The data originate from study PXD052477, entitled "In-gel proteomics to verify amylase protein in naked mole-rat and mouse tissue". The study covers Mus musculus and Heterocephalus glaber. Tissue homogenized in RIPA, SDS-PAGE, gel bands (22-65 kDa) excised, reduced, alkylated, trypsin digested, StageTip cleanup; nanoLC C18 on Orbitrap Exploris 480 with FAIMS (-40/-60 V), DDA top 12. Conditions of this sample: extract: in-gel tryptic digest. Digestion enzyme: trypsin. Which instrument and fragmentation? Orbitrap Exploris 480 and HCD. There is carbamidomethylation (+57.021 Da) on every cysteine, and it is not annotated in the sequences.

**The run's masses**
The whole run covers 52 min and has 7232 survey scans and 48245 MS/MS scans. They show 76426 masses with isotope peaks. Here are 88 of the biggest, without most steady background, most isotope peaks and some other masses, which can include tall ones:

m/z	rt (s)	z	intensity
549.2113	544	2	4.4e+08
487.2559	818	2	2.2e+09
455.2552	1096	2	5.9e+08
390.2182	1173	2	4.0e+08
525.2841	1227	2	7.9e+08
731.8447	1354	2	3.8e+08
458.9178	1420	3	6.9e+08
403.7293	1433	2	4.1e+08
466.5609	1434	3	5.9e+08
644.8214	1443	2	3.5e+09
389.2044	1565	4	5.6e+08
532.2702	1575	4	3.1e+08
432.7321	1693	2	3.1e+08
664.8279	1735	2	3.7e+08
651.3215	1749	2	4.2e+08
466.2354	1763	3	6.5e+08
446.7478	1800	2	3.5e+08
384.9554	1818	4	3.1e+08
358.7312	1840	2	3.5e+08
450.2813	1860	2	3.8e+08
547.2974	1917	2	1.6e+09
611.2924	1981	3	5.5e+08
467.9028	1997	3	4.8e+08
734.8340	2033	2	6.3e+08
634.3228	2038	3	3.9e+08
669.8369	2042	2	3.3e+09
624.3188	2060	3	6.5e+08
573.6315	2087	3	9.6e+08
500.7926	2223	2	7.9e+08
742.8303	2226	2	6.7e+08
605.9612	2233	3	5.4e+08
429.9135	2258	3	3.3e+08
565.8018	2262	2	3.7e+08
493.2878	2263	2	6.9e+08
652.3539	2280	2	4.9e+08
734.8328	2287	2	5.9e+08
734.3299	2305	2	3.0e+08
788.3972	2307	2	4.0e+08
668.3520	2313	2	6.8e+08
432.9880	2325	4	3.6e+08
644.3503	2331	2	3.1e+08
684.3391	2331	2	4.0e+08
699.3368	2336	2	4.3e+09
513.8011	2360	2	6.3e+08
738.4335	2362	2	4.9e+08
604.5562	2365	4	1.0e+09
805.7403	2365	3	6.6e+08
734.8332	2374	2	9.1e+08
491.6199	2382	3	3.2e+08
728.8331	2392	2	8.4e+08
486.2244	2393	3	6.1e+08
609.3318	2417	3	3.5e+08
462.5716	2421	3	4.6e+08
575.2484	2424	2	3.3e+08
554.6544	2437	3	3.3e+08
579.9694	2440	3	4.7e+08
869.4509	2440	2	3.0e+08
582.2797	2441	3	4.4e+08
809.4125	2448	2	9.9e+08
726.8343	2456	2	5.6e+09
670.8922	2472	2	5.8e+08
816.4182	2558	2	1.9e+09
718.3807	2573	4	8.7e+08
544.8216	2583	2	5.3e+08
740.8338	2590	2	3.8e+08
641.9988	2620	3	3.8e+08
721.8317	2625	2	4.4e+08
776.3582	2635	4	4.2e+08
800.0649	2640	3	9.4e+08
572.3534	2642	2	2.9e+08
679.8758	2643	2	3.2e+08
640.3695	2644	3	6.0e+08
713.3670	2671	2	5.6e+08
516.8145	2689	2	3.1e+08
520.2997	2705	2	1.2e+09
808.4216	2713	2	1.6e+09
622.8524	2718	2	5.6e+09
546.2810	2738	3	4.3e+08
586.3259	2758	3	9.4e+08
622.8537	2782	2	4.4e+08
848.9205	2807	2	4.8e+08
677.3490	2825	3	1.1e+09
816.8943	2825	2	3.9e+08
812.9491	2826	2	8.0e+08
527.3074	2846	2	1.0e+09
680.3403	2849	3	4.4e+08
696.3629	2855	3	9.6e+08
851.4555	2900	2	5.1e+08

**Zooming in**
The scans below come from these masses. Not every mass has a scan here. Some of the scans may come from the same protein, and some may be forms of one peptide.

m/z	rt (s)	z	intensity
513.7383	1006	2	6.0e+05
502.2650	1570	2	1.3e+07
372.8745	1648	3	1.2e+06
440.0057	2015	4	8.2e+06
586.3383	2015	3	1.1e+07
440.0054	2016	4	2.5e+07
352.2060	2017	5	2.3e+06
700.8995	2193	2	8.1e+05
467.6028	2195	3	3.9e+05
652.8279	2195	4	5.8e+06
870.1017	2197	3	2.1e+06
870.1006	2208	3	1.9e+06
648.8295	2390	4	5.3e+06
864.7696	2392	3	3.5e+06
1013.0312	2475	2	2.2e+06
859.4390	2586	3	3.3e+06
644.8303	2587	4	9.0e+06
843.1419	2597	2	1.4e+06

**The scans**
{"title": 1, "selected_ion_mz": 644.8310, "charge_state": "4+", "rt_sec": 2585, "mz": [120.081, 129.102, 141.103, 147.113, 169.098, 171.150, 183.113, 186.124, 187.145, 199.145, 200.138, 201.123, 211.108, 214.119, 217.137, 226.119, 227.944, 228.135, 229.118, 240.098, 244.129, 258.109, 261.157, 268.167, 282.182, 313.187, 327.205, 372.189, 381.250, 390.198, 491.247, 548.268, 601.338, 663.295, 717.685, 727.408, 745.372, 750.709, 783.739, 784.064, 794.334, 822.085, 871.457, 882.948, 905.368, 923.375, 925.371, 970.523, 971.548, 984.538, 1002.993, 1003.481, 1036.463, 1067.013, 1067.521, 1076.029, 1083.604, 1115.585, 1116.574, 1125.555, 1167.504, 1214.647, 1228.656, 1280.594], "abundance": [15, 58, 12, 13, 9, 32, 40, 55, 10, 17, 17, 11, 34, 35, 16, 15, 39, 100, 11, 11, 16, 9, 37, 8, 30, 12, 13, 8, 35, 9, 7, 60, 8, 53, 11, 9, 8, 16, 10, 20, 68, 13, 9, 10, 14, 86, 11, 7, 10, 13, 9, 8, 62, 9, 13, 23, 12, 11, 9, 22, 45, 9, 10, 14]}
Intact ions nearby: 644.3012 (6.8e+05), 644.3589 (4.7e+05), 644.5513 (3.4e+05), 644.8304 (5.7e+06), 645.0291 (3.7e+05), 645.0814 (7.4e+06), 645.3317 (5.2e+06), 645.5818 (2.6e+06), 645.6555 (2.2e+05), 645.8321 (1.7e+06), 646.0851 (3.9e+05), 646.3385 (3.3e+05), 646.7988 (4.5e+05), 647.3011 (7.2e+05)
Best match: LNVVEQEKIDKLMIEMDGTENK [99%]
From: phosphopyruvate hydratase (Eno1, G5C546, Heterocephalus glaber)
Annotation:
- y1-18, 129.102
- y1, 147.113
- int(VV-28), 171.150
- int(NV-28), 186.124
- int(VV), 199.145
- a2, 200.138
- int(VE-28), 201.123
- b2-17, 211.108
- int(NV), 214.119
- b2, 228.135
- int(VE), 229.118
- int(EQ-18), 240.098
- y2-17, 244.129
- int(EQ), 258.109
- y2, 261.157
- int(NVV), 313.187
- b3, 327.205
- y3-18, 372.189
- y3, 390.198
- y4, 491.247
- y5, 548.268
- y6, 663.295
- y18^3, 717.685
- y19^3, 750.709
- y7, 794.334
- y15^2, 882.948
- y8-18, 905.368
- y8, 923.375
- y17-17^2, 1002.993
- y9, 1036.463
- y18-18^2, 1067.013
- y18-18^2+i, 1067.521
- y18^2, 1076.029
- y19^2, 1125.555
- y10, 1167.504
- y11, 1280.594

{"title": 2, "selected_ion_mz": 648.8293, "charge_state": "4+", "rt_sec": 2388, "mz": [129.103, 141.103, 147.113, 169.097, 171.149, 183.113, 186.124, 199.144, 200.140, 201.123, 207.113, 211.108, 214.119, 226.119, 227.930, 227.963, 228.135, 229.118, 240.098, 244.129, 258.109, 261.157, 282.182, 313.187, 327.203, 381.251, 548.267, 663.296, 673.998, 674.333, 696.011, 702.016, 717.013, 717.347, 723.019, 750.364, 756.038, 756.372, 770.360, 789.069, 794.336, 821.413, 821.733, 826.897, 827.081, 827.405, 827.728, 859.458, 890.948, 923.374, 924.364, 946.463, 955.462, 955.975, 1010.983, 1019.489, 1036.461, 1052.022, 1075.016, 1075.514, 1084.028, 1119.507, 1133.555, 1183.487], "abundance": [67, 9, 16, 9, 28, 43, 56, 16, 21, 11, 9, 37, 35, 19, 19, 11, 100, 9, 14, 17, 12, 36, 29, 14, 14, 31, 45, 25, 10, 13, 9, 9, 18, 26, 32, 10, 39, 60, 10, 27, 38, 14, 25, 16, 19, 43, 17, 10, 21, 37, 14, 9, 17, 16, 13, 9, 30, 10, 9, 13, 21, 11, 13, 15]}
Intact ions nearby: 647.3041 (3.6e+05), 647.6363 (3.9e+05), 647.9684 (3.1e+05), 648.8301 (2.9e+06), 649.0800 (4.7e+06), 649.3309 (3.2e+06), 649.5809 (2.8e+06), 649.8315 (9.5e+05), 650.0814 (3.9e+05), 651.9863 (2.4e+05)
Relative to scan 1, the neutral mass is about 15.99 Da heavier. Shared peaks include scan 1's b3, y1, y2, y5, y6, y7, y8 and y9. Moved by the same mass, divided by the ion's charge: that scan's y10 to 1183.487, y15^2 to 890.948, y18^2 to 1084.028, y18^3 to 723.019, y19^2 to 1133.555.
Best match: LNVVEQEKIDKLM[+15.9949]IEMDGTENK [99%]
From: phosphopyruvate hydratase (Eno1, G5C546, Heterocephalus glaber)
Annotation:
- y1-18, 129.103
- y1, 147.113
- int(VV-28), 171.149
- int(NV-28), 186.124
- int(VV), 199.144
- a2, 200.140
- int(VE-28), 201.123
- b2-17, 211.108
- int(NV), 214.119
- b2, 228.135
- int(VE), 229.118
- int(EQ-18), 240.098
- y2-17, 244.129
- int(EQ), 258.109
- y2, 261.157
- int(NVV), 313.187
- b3, 327.203
- y5, 548.267
- y6, 663.296
- y18^3, 723.019
- y19^3, 756.038
- y19^3+i, 756.372
- y13^2, 770.360
- y20^3, 789.069
- y7, 794.336
- y14^2, 826.897
- y21^3, 827.081
- y15^2, 890.948
- y8, 923.374
- y16-18^2, 946.463
- y16^2, 955.462
- y17-17^2, 1010.983
- y17^2, 1019.489
- y9, 1036.461
- y18-64^2, 1052.022
- y18-18^2, 1075.016
- y18-17^2, 1075.514
- y18^2, 1084.028
- y10-64, 1119.507
- y19^2, 1133.555
- y10, 1183.487

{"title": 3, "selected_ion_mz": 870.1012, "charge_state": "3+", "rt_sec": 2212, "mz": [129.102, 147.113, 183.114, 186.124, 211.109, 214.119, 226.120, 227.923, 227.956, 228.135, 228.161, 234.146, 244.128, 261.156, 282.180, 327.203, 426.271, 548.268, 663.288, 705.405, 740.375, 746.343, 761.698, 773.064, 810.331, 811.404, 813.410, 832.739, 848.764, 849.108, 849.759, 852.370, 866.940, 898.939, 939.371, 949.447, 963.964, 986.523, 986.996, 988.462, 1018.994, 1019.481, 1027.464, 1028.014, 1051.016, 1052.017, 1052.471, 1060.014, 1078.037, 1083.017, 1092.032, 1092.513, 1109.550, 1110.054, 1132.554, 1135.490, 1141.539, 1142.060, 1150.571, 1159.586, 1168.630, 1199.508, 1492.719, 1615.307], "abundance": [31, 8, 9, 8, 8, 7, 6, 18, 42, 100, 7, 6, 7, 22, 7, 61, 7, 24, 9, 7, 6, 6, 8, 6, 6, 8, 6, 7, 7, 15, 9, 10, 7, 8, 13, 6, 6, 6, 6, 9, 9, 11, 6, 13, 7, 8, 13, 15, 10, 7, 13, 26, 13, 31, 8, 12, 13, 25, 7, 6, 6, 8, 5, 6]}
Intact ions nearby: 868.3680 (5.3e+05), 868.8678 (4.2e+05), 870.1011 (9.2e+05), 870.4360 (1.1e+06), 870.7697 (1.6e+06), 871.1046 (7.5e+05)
Relative to scan 2, the neutral mass is about 15.99 Da heavier. The peaks in common include that scan's b2, b3, y1, y2, y5 and y6. Shifted by that mass, divided by the ion's charge: scan 2's y7 to 810.331, y8 to 939.371, y9 to 1052.471, y10 to 1199.508, y15^2 to 898.939.
Best match: LNVVEQEKIDKLM[+15.9949]IEM[+15.9949]DGTENK [99%]
From: phosphopyruvate hydratase (Eno1, G5C546, Heterocephalus glaber)
Annotation:
- y1-18, 129.102
- y1, 147.113
- int(NV-28), 186.124
- b2-17, 211.109
- int(NV), 214.119
- b2, 228.135
- y2-17, 244.128
- y2, 261.156
- b3, 327.203
- b4, 426.271
- y5, 548.268
- y6, 663.288
- b12^2, 705.405
- y7, 810.331
- p-64^3, 848.764
- y15-64^2, 866.940
- y15^2, 898.939
- y8, 939.371
- y9-64, 988.462
- y17-17^2, 1018.994
- b18-17^2, 1051.016
- y9, 1052.471
- y18-18^2, 1083.017
- y19-64^2, 1109.550
- b19^2, 1110.054
- y19-18^2, 1132.554
- y10-64, 1135.490
- y19^2, 1141.539
- b10, 1168.630
- y10, 1199.508

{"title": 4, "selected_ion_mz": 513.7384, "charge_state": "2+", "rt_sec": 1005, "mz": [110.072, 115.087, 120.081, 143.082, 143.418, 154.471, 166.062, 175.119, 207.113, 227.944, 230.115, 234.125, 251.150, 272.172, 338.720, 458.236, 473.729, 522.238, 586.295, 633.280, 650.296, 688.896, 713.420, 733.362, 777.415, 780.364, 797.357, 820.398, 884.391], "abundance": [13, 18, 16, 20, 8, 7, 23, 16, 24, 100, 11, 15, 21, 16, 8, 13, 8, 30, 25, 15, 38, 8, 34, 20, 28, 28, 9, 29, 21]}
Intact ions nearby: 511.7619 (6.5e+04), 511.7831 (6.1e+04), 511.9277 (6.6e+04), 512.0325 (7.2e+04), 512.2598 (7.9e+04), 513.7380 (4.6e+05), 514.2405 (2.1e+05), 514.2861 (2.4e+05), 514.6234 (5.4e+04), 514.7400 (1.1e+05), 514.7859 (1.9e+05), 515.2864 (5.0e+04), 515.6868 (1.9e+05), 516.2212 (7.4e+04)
Best match: AASFQEAM[+15.9949]R [99%]
From: phosphopyruvate hydratase (Eno1, G5C546, Heterocephalus glaber)
Annotation:
- a2, 115.087
- immonium F, 120.081
- b2, 143.082
- y1, 175.119
- b3, 230.115
- y4-64, 458.236
- y4, 522.238
- y5-64, 586.295
- y5, 650.296
- y6-64, 733.362
- y6, 797.357
- y7-64, 820.398
- y7, 884.391

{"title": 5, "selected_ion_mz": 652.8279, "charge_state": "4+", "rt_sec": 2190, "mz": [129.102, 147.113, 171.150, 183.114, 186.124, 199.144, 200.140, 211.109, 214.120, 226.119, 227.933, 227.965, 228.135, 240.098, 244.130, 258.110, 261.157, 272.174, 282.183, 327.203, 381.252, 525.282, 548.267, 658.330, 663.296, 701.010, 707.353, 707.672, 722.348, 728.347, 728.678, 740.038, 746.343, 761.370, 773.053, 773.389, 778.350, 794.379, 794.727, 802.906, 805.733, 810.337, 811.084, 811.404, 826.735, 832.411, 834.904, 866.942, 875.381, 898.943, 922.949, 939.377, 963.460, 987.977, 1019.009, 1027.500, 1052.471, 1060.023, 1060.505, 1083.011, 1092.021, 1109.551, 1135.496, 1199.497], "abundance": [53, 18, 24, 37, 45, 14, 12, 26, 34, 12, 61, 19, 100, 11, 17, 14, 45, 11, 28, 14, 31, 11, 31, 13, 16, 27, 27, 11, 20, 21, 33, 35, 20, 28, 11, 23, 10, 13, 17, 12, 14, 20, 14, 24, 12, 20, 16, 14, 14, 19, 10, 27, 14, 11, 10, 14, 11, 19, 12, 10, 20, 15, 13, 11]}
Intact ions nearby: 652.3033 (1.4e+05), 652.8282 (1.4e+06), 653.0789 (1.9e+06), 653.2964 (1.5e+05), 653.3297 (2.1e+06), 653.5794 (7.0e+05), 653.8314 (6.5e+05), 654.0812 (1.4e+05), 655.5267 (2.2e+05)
Same neutral mass as scan 3, at another charge and at about the same time. The peaks in common include that scan's y2, y5, y6, y7, y8, y9, y10 and y15^2.
Best match: LNVVEQEKIDKLM[+15.9949]IEM[+15.9949]DGTENK [99%]
From: phosphopyruvate hydratase (Eno1, G5C546, Heterocephalus glaber)
Annotation:
- y1-18, 129.102
- y1, 147.113
- a2, 200.140
- b2-17, 211.109
- b2, 228.135
- y2-17, 244.130
- y2, 261.157
- b3, 327.203
- y5, 548.267
- y6, 663.296
- y18^3, 728.347
- y18^3+i, 728.678
- y19^3, 761.370
- y13^2, 778.350
- y20^3, 794.379
- y7, 810.337
- y21^3, 832.411
- y14^2, 834.904
- y15-64^2, 866.942
- y8-64, 875.381
- y15^2, 898.943
- y8, 939.377
- y16^2, 963.460
- y17^2, 1027.500
- y9, 1052.471
- y18-64^2, 1060.023
- y18-18^2, 1083.011
- y18^2, 1092.021
- y10-64, 1135.496
- y10, 1199.497

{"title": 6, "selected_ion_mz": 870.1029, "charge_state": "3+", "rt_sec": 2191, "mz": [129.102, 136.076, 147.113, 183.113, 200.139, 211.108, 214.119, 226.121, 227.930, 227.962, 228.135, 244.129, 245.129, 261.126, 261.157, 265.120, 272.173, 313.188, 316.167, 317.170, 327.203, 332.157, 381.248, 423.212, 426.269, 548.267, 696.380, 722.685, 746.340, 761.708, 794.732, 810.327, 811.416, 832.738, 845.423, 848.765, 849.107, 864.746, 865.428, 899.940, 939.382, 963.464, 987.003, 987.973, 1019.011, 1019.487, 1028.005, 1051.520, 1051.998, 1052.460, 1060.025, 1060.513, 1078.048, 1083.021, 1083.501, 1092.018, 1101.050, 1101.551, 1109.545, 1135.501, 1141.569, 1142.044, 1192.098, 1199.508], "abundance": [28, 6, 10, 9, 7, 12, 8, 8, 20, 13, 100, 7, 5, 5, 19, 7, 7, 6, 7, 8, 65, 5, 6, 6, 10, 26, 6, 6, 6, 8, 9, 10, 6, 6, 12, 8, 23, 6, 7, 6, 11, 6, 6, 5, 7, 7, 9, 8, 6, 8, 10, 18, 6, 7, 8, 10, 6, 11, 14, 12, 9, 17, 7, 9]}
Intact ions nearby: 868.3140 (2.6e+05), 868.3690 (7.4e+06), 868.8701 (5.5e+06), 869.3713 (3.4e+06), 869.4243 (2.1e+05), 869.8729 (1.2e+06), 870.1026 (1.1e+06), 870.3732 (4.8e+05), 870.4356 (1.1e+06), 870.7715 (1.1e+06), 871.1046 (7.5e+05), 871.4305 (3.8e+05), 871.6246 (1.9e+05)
The same neutral mass as scan 5, at another charge and at about the same time. Recurring here: scan 5's y2, y5, y7, y8, y9, y10, y16^2 and y18^2.
Best match: LNVVEQEKIDKLM[+15.9949]IEM[+15.9949]DGTENK [99%]
From: phosphopyruvate hydratase (Eno1, G5C546, Heterocephalus glaber)
Annotation:
- y1-18, 129.102
- y1, 147.113
- a2, 200.139
- b2-17, 211.108
- int(NV), 214.119
- b2, 228.135
- y2-17, 244.129
- int(LM[+15.9949]), 261.126
- y2, 261.157
- int(NVV), 313.188
- b3, 327.203
- y6^2, 332.157
- b4, 426.269
- y5, 548.267
- y7, 810.327
- p-64^3, 848.765
- p-64^3+i, 849.107
- y8, 939.382
- y16^2, 963.464
- y9, 1052.460
- y18-64^2, 1060.025
- y18-18^2, 1083.021
- y18-17^2, 1083.501
- y18^2, 1092.018
- b19-18^2, 1101.050
- b19-17^2, 1101.551
- y19-64^2, 1109.545
- y10-64, 1135.501
- y19^2, 1141.569
- y10, 1199.508

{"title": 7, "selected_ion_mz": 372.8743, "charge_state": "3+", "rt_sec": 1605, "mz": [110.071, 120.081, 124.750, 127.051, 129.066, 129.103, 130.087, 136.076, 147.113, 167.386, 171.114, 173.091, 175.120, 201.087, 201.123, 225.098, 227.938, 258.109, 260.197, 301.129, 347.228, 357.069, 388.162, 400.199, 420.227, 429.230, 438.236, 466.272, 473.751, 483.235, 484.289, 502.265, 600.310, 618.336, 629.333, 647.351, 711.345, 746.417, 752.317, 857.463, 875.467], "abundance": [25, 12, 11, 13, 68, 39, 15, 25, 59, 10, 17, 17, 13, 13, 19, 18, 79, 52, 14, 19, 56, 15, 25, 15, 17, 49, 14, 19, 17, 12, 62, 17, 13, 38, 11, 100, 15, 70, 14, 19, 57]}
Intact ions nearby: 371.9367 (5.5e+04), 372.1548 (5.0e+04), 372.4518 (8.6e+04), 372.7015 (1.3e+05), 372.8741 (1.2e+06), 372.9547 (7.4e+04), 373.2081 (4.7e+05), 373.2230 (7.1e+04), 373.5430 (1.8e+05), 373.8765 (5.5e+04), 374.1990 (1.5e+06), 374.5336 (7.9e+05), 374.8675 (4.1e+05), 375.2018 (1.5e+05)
Best match: IGAEVYHSLK [99%]
From: phosphopyruvate hydratase (Eno1, G5C546, Heterocephalus glaber)
Annotation:
- immonium H, 110.071
- int(GA), 129.066
- y1-18, 129.103
- y1-17, 130.087
- immonium Y, 136.076
- y1, 147.113
- b2, 171.114
- int(AE-28), 173.091
- int(AE), 201.087
- int(SL), 201.123
- int(HS), 225.098
- int(GAE), 258.109
- y2, 260.197
- int(YH), 301.129
- y3, 347.228
- int(YHS), 388.162
- int(VYH), 400.199
- y7-18^2, 429.230
- y7^2, 438.236
- y4-18, 466.272
- y8^2, 473.751
- y4, 484.289
- y9^2, 502.265
- y5-18, 629.333
- y5, 647.351
- y6, 746.417
- y7-18, 857.463
- y7, 875.467

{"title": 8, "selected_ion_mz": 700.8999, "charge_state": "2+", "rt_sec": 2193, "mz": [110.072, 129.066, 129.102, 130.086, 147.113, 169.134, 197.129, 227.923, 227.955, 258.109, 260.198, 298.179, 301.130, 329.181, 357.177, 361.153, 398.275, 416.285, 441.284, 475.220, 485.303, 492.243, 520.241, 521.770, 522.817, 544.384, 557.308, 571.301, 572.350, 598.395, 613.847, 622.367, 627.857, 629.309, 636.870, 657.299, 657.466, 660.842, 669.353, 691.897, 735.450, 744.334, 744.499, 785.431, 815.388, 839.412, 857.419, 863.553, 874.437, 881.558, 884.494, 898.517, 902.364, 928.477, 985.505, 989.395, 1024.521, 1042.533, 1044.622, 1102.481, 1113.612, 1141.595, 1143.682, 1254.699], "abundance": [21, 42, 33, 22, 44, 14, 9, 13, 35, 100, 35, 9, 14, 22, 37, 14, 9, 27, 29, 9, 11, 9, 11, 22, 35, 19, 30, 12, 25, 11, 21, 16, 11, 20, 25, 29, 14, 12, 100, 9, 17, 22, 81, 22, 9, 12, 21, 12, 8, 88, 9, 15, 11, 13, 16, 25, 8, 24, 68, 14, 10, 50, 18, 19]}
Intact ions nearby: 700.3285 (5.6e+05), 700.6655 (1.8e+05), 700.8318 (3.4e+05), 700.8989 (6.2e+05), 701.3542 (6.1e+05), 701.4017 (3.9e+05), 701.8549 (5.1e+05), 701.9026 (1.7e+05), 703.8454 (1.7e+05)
Best match: GAEVYHSLKGVIK [99%]
From: phosphopyruvate hydratase (Eno1, G5C546, Heterocephalus glaber)
Annotation:
- immonium H, 110.072
- b2, 129.066
- y1-18, 129.102
- y1-17, 130.086
- y1, 147.113
- b3, 258.109
- y2, 260.198
- int(YH), 301.130
- a4, 329.181
- b4, 357.177
- y4-18, 398.275
- y4, 416.285
- y8^2, 441.284
- a5, 492.243
- b5, 520.241
- b10^2, 521.770
- y9^2, 522.817
- y5, 544.384
- b11^2, 571.301
- y10^2, 572.350
- a6, 629.309
- y11^2, 636.870
- b6, 657.299
- y6, 657.466
- p-18^2, 691.897
- b7, 744.334
- y7, 744.499
- b8-18, 839.412
- b8, 857.419
- y8-18, 863.553
- y8, 881.558
- b9, 985.505
- b10-18, 1024.521
- b10, 1042.533
- y9, 1044.622
- a11, 1113.612
- b11, 1141.595
- y10, 1143.682
- b12, 1254.699

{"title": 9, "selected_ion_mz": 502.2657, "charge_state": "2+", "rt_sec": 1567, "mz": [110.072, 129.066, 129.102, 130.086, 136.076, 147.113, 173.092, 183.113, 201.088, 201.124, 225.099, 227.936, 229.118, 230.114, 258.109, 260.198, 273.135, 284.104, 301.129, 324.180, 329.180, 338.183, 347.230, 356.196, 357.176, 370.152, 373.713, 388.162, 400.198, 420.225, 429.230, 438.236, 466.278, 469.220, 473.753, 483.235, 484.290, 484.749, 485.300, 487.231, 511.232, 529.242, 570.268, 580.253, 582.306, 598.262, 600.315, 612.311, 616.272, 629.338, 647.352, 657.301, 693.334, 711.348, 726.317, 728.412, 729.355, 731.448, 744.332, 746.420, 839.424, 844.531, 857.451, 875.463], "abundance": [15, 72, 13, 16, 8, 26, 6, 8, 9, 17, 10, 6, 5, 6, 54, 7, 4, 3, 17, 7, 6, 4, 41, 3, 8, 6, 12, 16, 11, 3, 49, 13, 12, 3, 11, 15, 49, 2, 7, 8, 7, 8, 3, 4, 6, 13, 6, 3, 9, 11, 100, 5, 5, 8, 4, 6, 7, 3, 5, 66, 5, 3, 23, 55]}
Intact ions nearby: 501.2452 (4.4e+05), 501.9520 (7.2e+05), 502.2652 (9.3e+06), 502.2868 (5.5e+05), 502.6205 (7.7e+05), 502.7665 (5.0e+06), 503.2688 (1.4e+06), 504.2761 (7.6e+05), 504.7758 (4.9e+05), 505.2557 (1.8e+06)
Relative to scan 7, this peptide measures about 113.08 Da lighter. Shared peaks include scan 7's y2, y3, y4, y5, y6, y7, y7^2 and y8^2.
Best match: GAEVYHSLK [99%]
From: phosphopyruvate hydratase (Eno1, G5C546, Heterocephalus glaber)
Annotation:
- immonium H, 110.072
- b2, 129.066
- y1-18, 129.102
- y1-17, 130.086
- immonium Y, 136.076
- y1, 147.113
- int(AE-28), 173.092
- int(SL-18), 183.113
- int(AE), 201.088
- int(SL), 201.124
- int(HS), 225.099
- int(EV), 229.118
- a3, 230.114
- b3, 258.109
- y2, 260.198
- int(YH-28), 273.135
- int(YH), 301.129
- y5^2, 324.180
- a4, 329.180
- int(HSL), 338.183
- y3, 347.230
- b4, 357.176
- int(YHS-18), 370.152
- y6^2, 373.713
- int(YHS), 388.162
- int(VYH), 400.198
- y7-18^2, 429.230
- y7^2, 438.236
- y4-18, 466.278
- y8^2, 473.753
- y4, 484.290
- int(VYHS), 487.231
- int(EVYH), 529.242
- y5-18, 629.338
- y5, 647.352
- b6, 657.301
- b7-18, 726.317
- y6-18, 728.412
- b7, 744.332
- y6, 746.420
- y7-18, 857.451
- y7, 875.463

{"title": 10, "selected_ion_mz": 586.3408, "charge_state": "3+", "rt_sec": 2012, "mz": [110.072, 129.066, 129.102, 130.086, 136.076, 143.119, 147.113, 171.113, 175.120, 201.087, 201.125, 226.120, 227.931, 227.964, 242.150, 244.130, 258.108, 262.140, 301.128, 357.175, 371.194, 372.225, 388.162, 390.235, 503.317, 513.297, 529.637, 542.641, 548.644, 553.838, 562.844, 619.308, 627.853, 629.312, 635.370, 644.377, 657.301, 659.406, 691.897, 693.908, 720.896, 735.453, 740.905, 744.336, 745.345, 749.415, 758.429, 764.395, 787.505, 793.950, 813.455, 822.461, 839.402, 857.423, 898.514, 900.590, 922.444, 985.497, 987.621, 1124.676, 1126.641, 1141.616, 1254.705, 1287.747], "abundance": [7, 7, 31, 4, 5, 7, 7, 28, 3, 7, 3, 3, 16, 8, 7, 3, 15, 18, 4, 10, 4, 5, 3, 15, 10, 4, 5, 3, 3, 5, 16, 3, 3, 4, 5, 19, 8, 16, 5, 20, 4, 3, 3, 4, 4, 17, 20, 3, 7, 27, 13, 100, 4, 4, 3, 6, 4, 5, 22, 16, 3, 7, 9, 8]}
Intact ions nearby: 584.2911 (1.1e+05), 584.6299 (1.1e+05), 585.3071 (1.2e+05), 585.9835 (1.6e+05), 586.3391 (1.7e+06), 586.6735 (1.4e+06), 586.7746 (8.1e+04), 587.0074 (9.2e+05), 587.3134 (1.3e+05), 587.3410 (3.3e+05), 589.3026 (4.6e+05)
Compared with scan 7, the neutral mass is about 640.40 Da heavier. The peaks in common include scan 7's b2 and y1. Shifted by that mass, divided by the ion's charge: scan 7's y2 to 900.590 (y8 here), y3 to 987.621 (y9 here), y4 to 1124.676 (y10 here), y5 to 1287.747 (y11 here), y7^2 to 758.429 (y13^2 here).
Best match: IGAEVYHSLKGVIKDK [99%]
From: phosphopyruvate hydratase (Eno1, G5C546, Heterocephalus glaber)
Annotation:
- immonium H, 110.072
- int(GA), 129.066
- y1-18, 129.102
- y1-17, 130.086
- immonium Y, 136.076
- a2, 143.119
- y1, 147.113
- b2, 171.113
- int(AE), 201.087
- int(SL), 201.125
- b3, 242.150
- y2-18, 244.130
- int(GAE), 258.108
- y2, 262.140
- int(YH), 301.128
- int(GAEV), 357.175
- b4, 371.194
- y3-18, 372.225
- int(YHS), 388.162
- y3, 390.235
- y4, 503.317
- y14^3, 529.637
- y15^3, 548.644
- y10-18^2, 553.838
- y10^2, 562.844
- b12^2, 627.853
- y11-18^2, 635.370
- y11^2, 644.377
- y6, 659.406
- y12^2, 693.908
- y13^2, 758.429
- y7, 787.505
- y14^2, 793.950
- y15-18^2, 813.455
- y15^2, 822.461
- b8-18, 839.402
- b8, 857.423
- y8, 900.590
- y9, 987.621
- y10, 1124.676
- y11, 1287.747

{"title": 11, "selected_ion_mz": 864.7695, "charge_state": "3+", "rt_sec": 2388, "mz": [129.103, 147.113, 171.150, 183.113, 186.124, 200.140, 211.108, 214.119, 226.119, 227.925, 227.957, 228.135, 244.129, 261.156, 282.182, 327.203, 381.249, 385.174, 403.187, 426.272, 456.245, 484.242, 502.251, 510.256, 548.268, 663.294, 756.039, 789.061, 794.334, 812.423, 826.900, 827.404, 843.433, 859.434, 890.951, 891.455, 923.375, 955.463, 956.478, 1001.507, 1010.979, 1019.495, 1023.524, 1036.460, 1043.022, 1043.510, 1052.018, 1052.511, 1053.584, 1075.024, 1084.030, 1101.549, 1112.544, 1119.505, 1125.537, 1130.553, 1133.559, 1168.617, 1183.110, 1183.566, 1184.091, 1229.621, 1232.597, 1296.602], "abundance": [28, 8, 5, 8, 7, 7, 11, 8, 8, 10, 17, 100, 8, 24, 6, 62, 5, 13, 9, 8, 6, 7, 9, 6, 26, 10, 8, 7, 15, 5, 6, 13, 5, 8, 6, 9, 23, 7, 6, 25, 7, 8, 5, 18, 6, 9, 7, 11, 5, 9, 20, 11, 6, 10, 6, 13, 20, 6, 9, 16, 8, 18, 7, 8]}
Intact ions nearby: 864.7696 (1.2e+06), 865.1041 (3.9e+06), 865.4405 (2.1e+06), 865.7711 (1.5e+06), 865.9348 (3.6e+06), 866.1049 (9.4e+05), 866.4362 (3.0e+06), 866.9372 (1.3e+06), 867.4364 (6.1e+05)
The same neutral mass as scan 2, at another charge and at about the same time. Shared peaks include that scan's y14^2, y15^2, y16^2, y17^2, y18^2, y19^2, y19^3 and y20^3.
Best match: LNVVEQEKIDKLM[+15.9949]IEMDGTENK [99%]
From: phosphopyruvate hydratase (Eno1, G5C546, Heterocephalus glaber)
Annotation:
- y1-18, 129.103
- y1, 147.113
- int(NV-28), 186.124
- a2, 200.140
- b2-17, 211.108
- int(NV), 214.119
- b2, 228.135
- y2-17, 244.129
- y2, 261.156
- b3, 327.203
- b4, 426.272
- int(VVEQ), 456.245
- y5, 548.268
- y6, 663.294
- y19^3, 756.039
- y20^3, 789.061
- y7, 794.334
- b7, 812.423
- y14^2, 826.900
- p-64^3, 843.433
- y15^2, 890.951
- y15^2+i, 891.455
- y8, 923.375
- y16^2, 955.463
- y17-17^2, 1010.979
- y17^2, 1019.495
- y9, 1036.460
- b18-17^2, 1043.022
- y18-64^2, 1052.018
- y18-64^2+i, 1052.511
- b9, 1053.584
- y18-18^2, 1075.024
- y18^2, 1084.030
- y19-64^2, 1101.549
- y10-64, 1119.505
- y19^2, 1133.559
- b10, 1168.617
- y11, 1296.602

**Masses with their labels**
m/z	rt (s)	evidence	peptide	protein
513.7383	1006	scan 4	AASFQEAM[+15.9949]R	Eno1
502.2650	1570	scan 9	GAEVYHSLK	Eno1
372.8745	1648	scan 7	IGAEVYHSLK	Eno1
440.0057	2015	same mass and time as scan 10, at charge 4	IGAEVYHSLKGVIKDK	Eno1
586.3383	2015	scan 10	IGAEVYHSLKGVIKDK	Eno1
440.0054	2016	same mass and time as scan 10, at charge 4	IGAEVYHSLKGVIKDK	Eno1
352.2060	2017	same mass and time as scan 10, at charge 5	IGAEVYHSLKGVIKDK	Eno1
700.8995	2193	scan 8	GAEVYHSLKGVIK	Eno1
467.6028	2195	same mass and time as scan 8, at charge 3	GAEVYHSLKGVIK	Eno1
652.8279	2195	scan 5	LNVVEQEKIDKLM[+15.9949]IEM[+15.9949]DGTENK	Eno1
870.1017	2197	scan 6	LNVVEQEKIDKLM[+15.9949]IEM[+15.9949]DGTENK	Eno1
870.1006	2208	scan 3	LNVVEQEKIDKLM[+15.9949]IEM[+15.9949]DGTENK	Eno1
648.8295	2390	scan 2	LNVVEQEKIDKLM[+15.9949]IEMDGTENK	Eno1
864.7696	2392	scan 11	LNVVEQEKIDKLM[+15.9949]IEMDGTENK	Eno1
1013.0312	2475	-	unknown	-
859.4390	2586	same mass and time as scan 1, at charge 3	LNVVEQEKIDKLMIEMDGTENK	Eno1
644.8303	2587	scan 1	LNVVEQEKIDKLMIEMDGTENK	Eno1
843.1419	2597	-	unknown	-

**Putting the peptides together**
- Scans 1, 2, 3, 4, 5, 6, 7, 8, 9, 10 and 11: 6 peptides of phosphopyruvate hydratase (Eno1, G5C546, Heterocephalus glaber). These scans cover residues 82-103 and 175-199 of its 434 residues.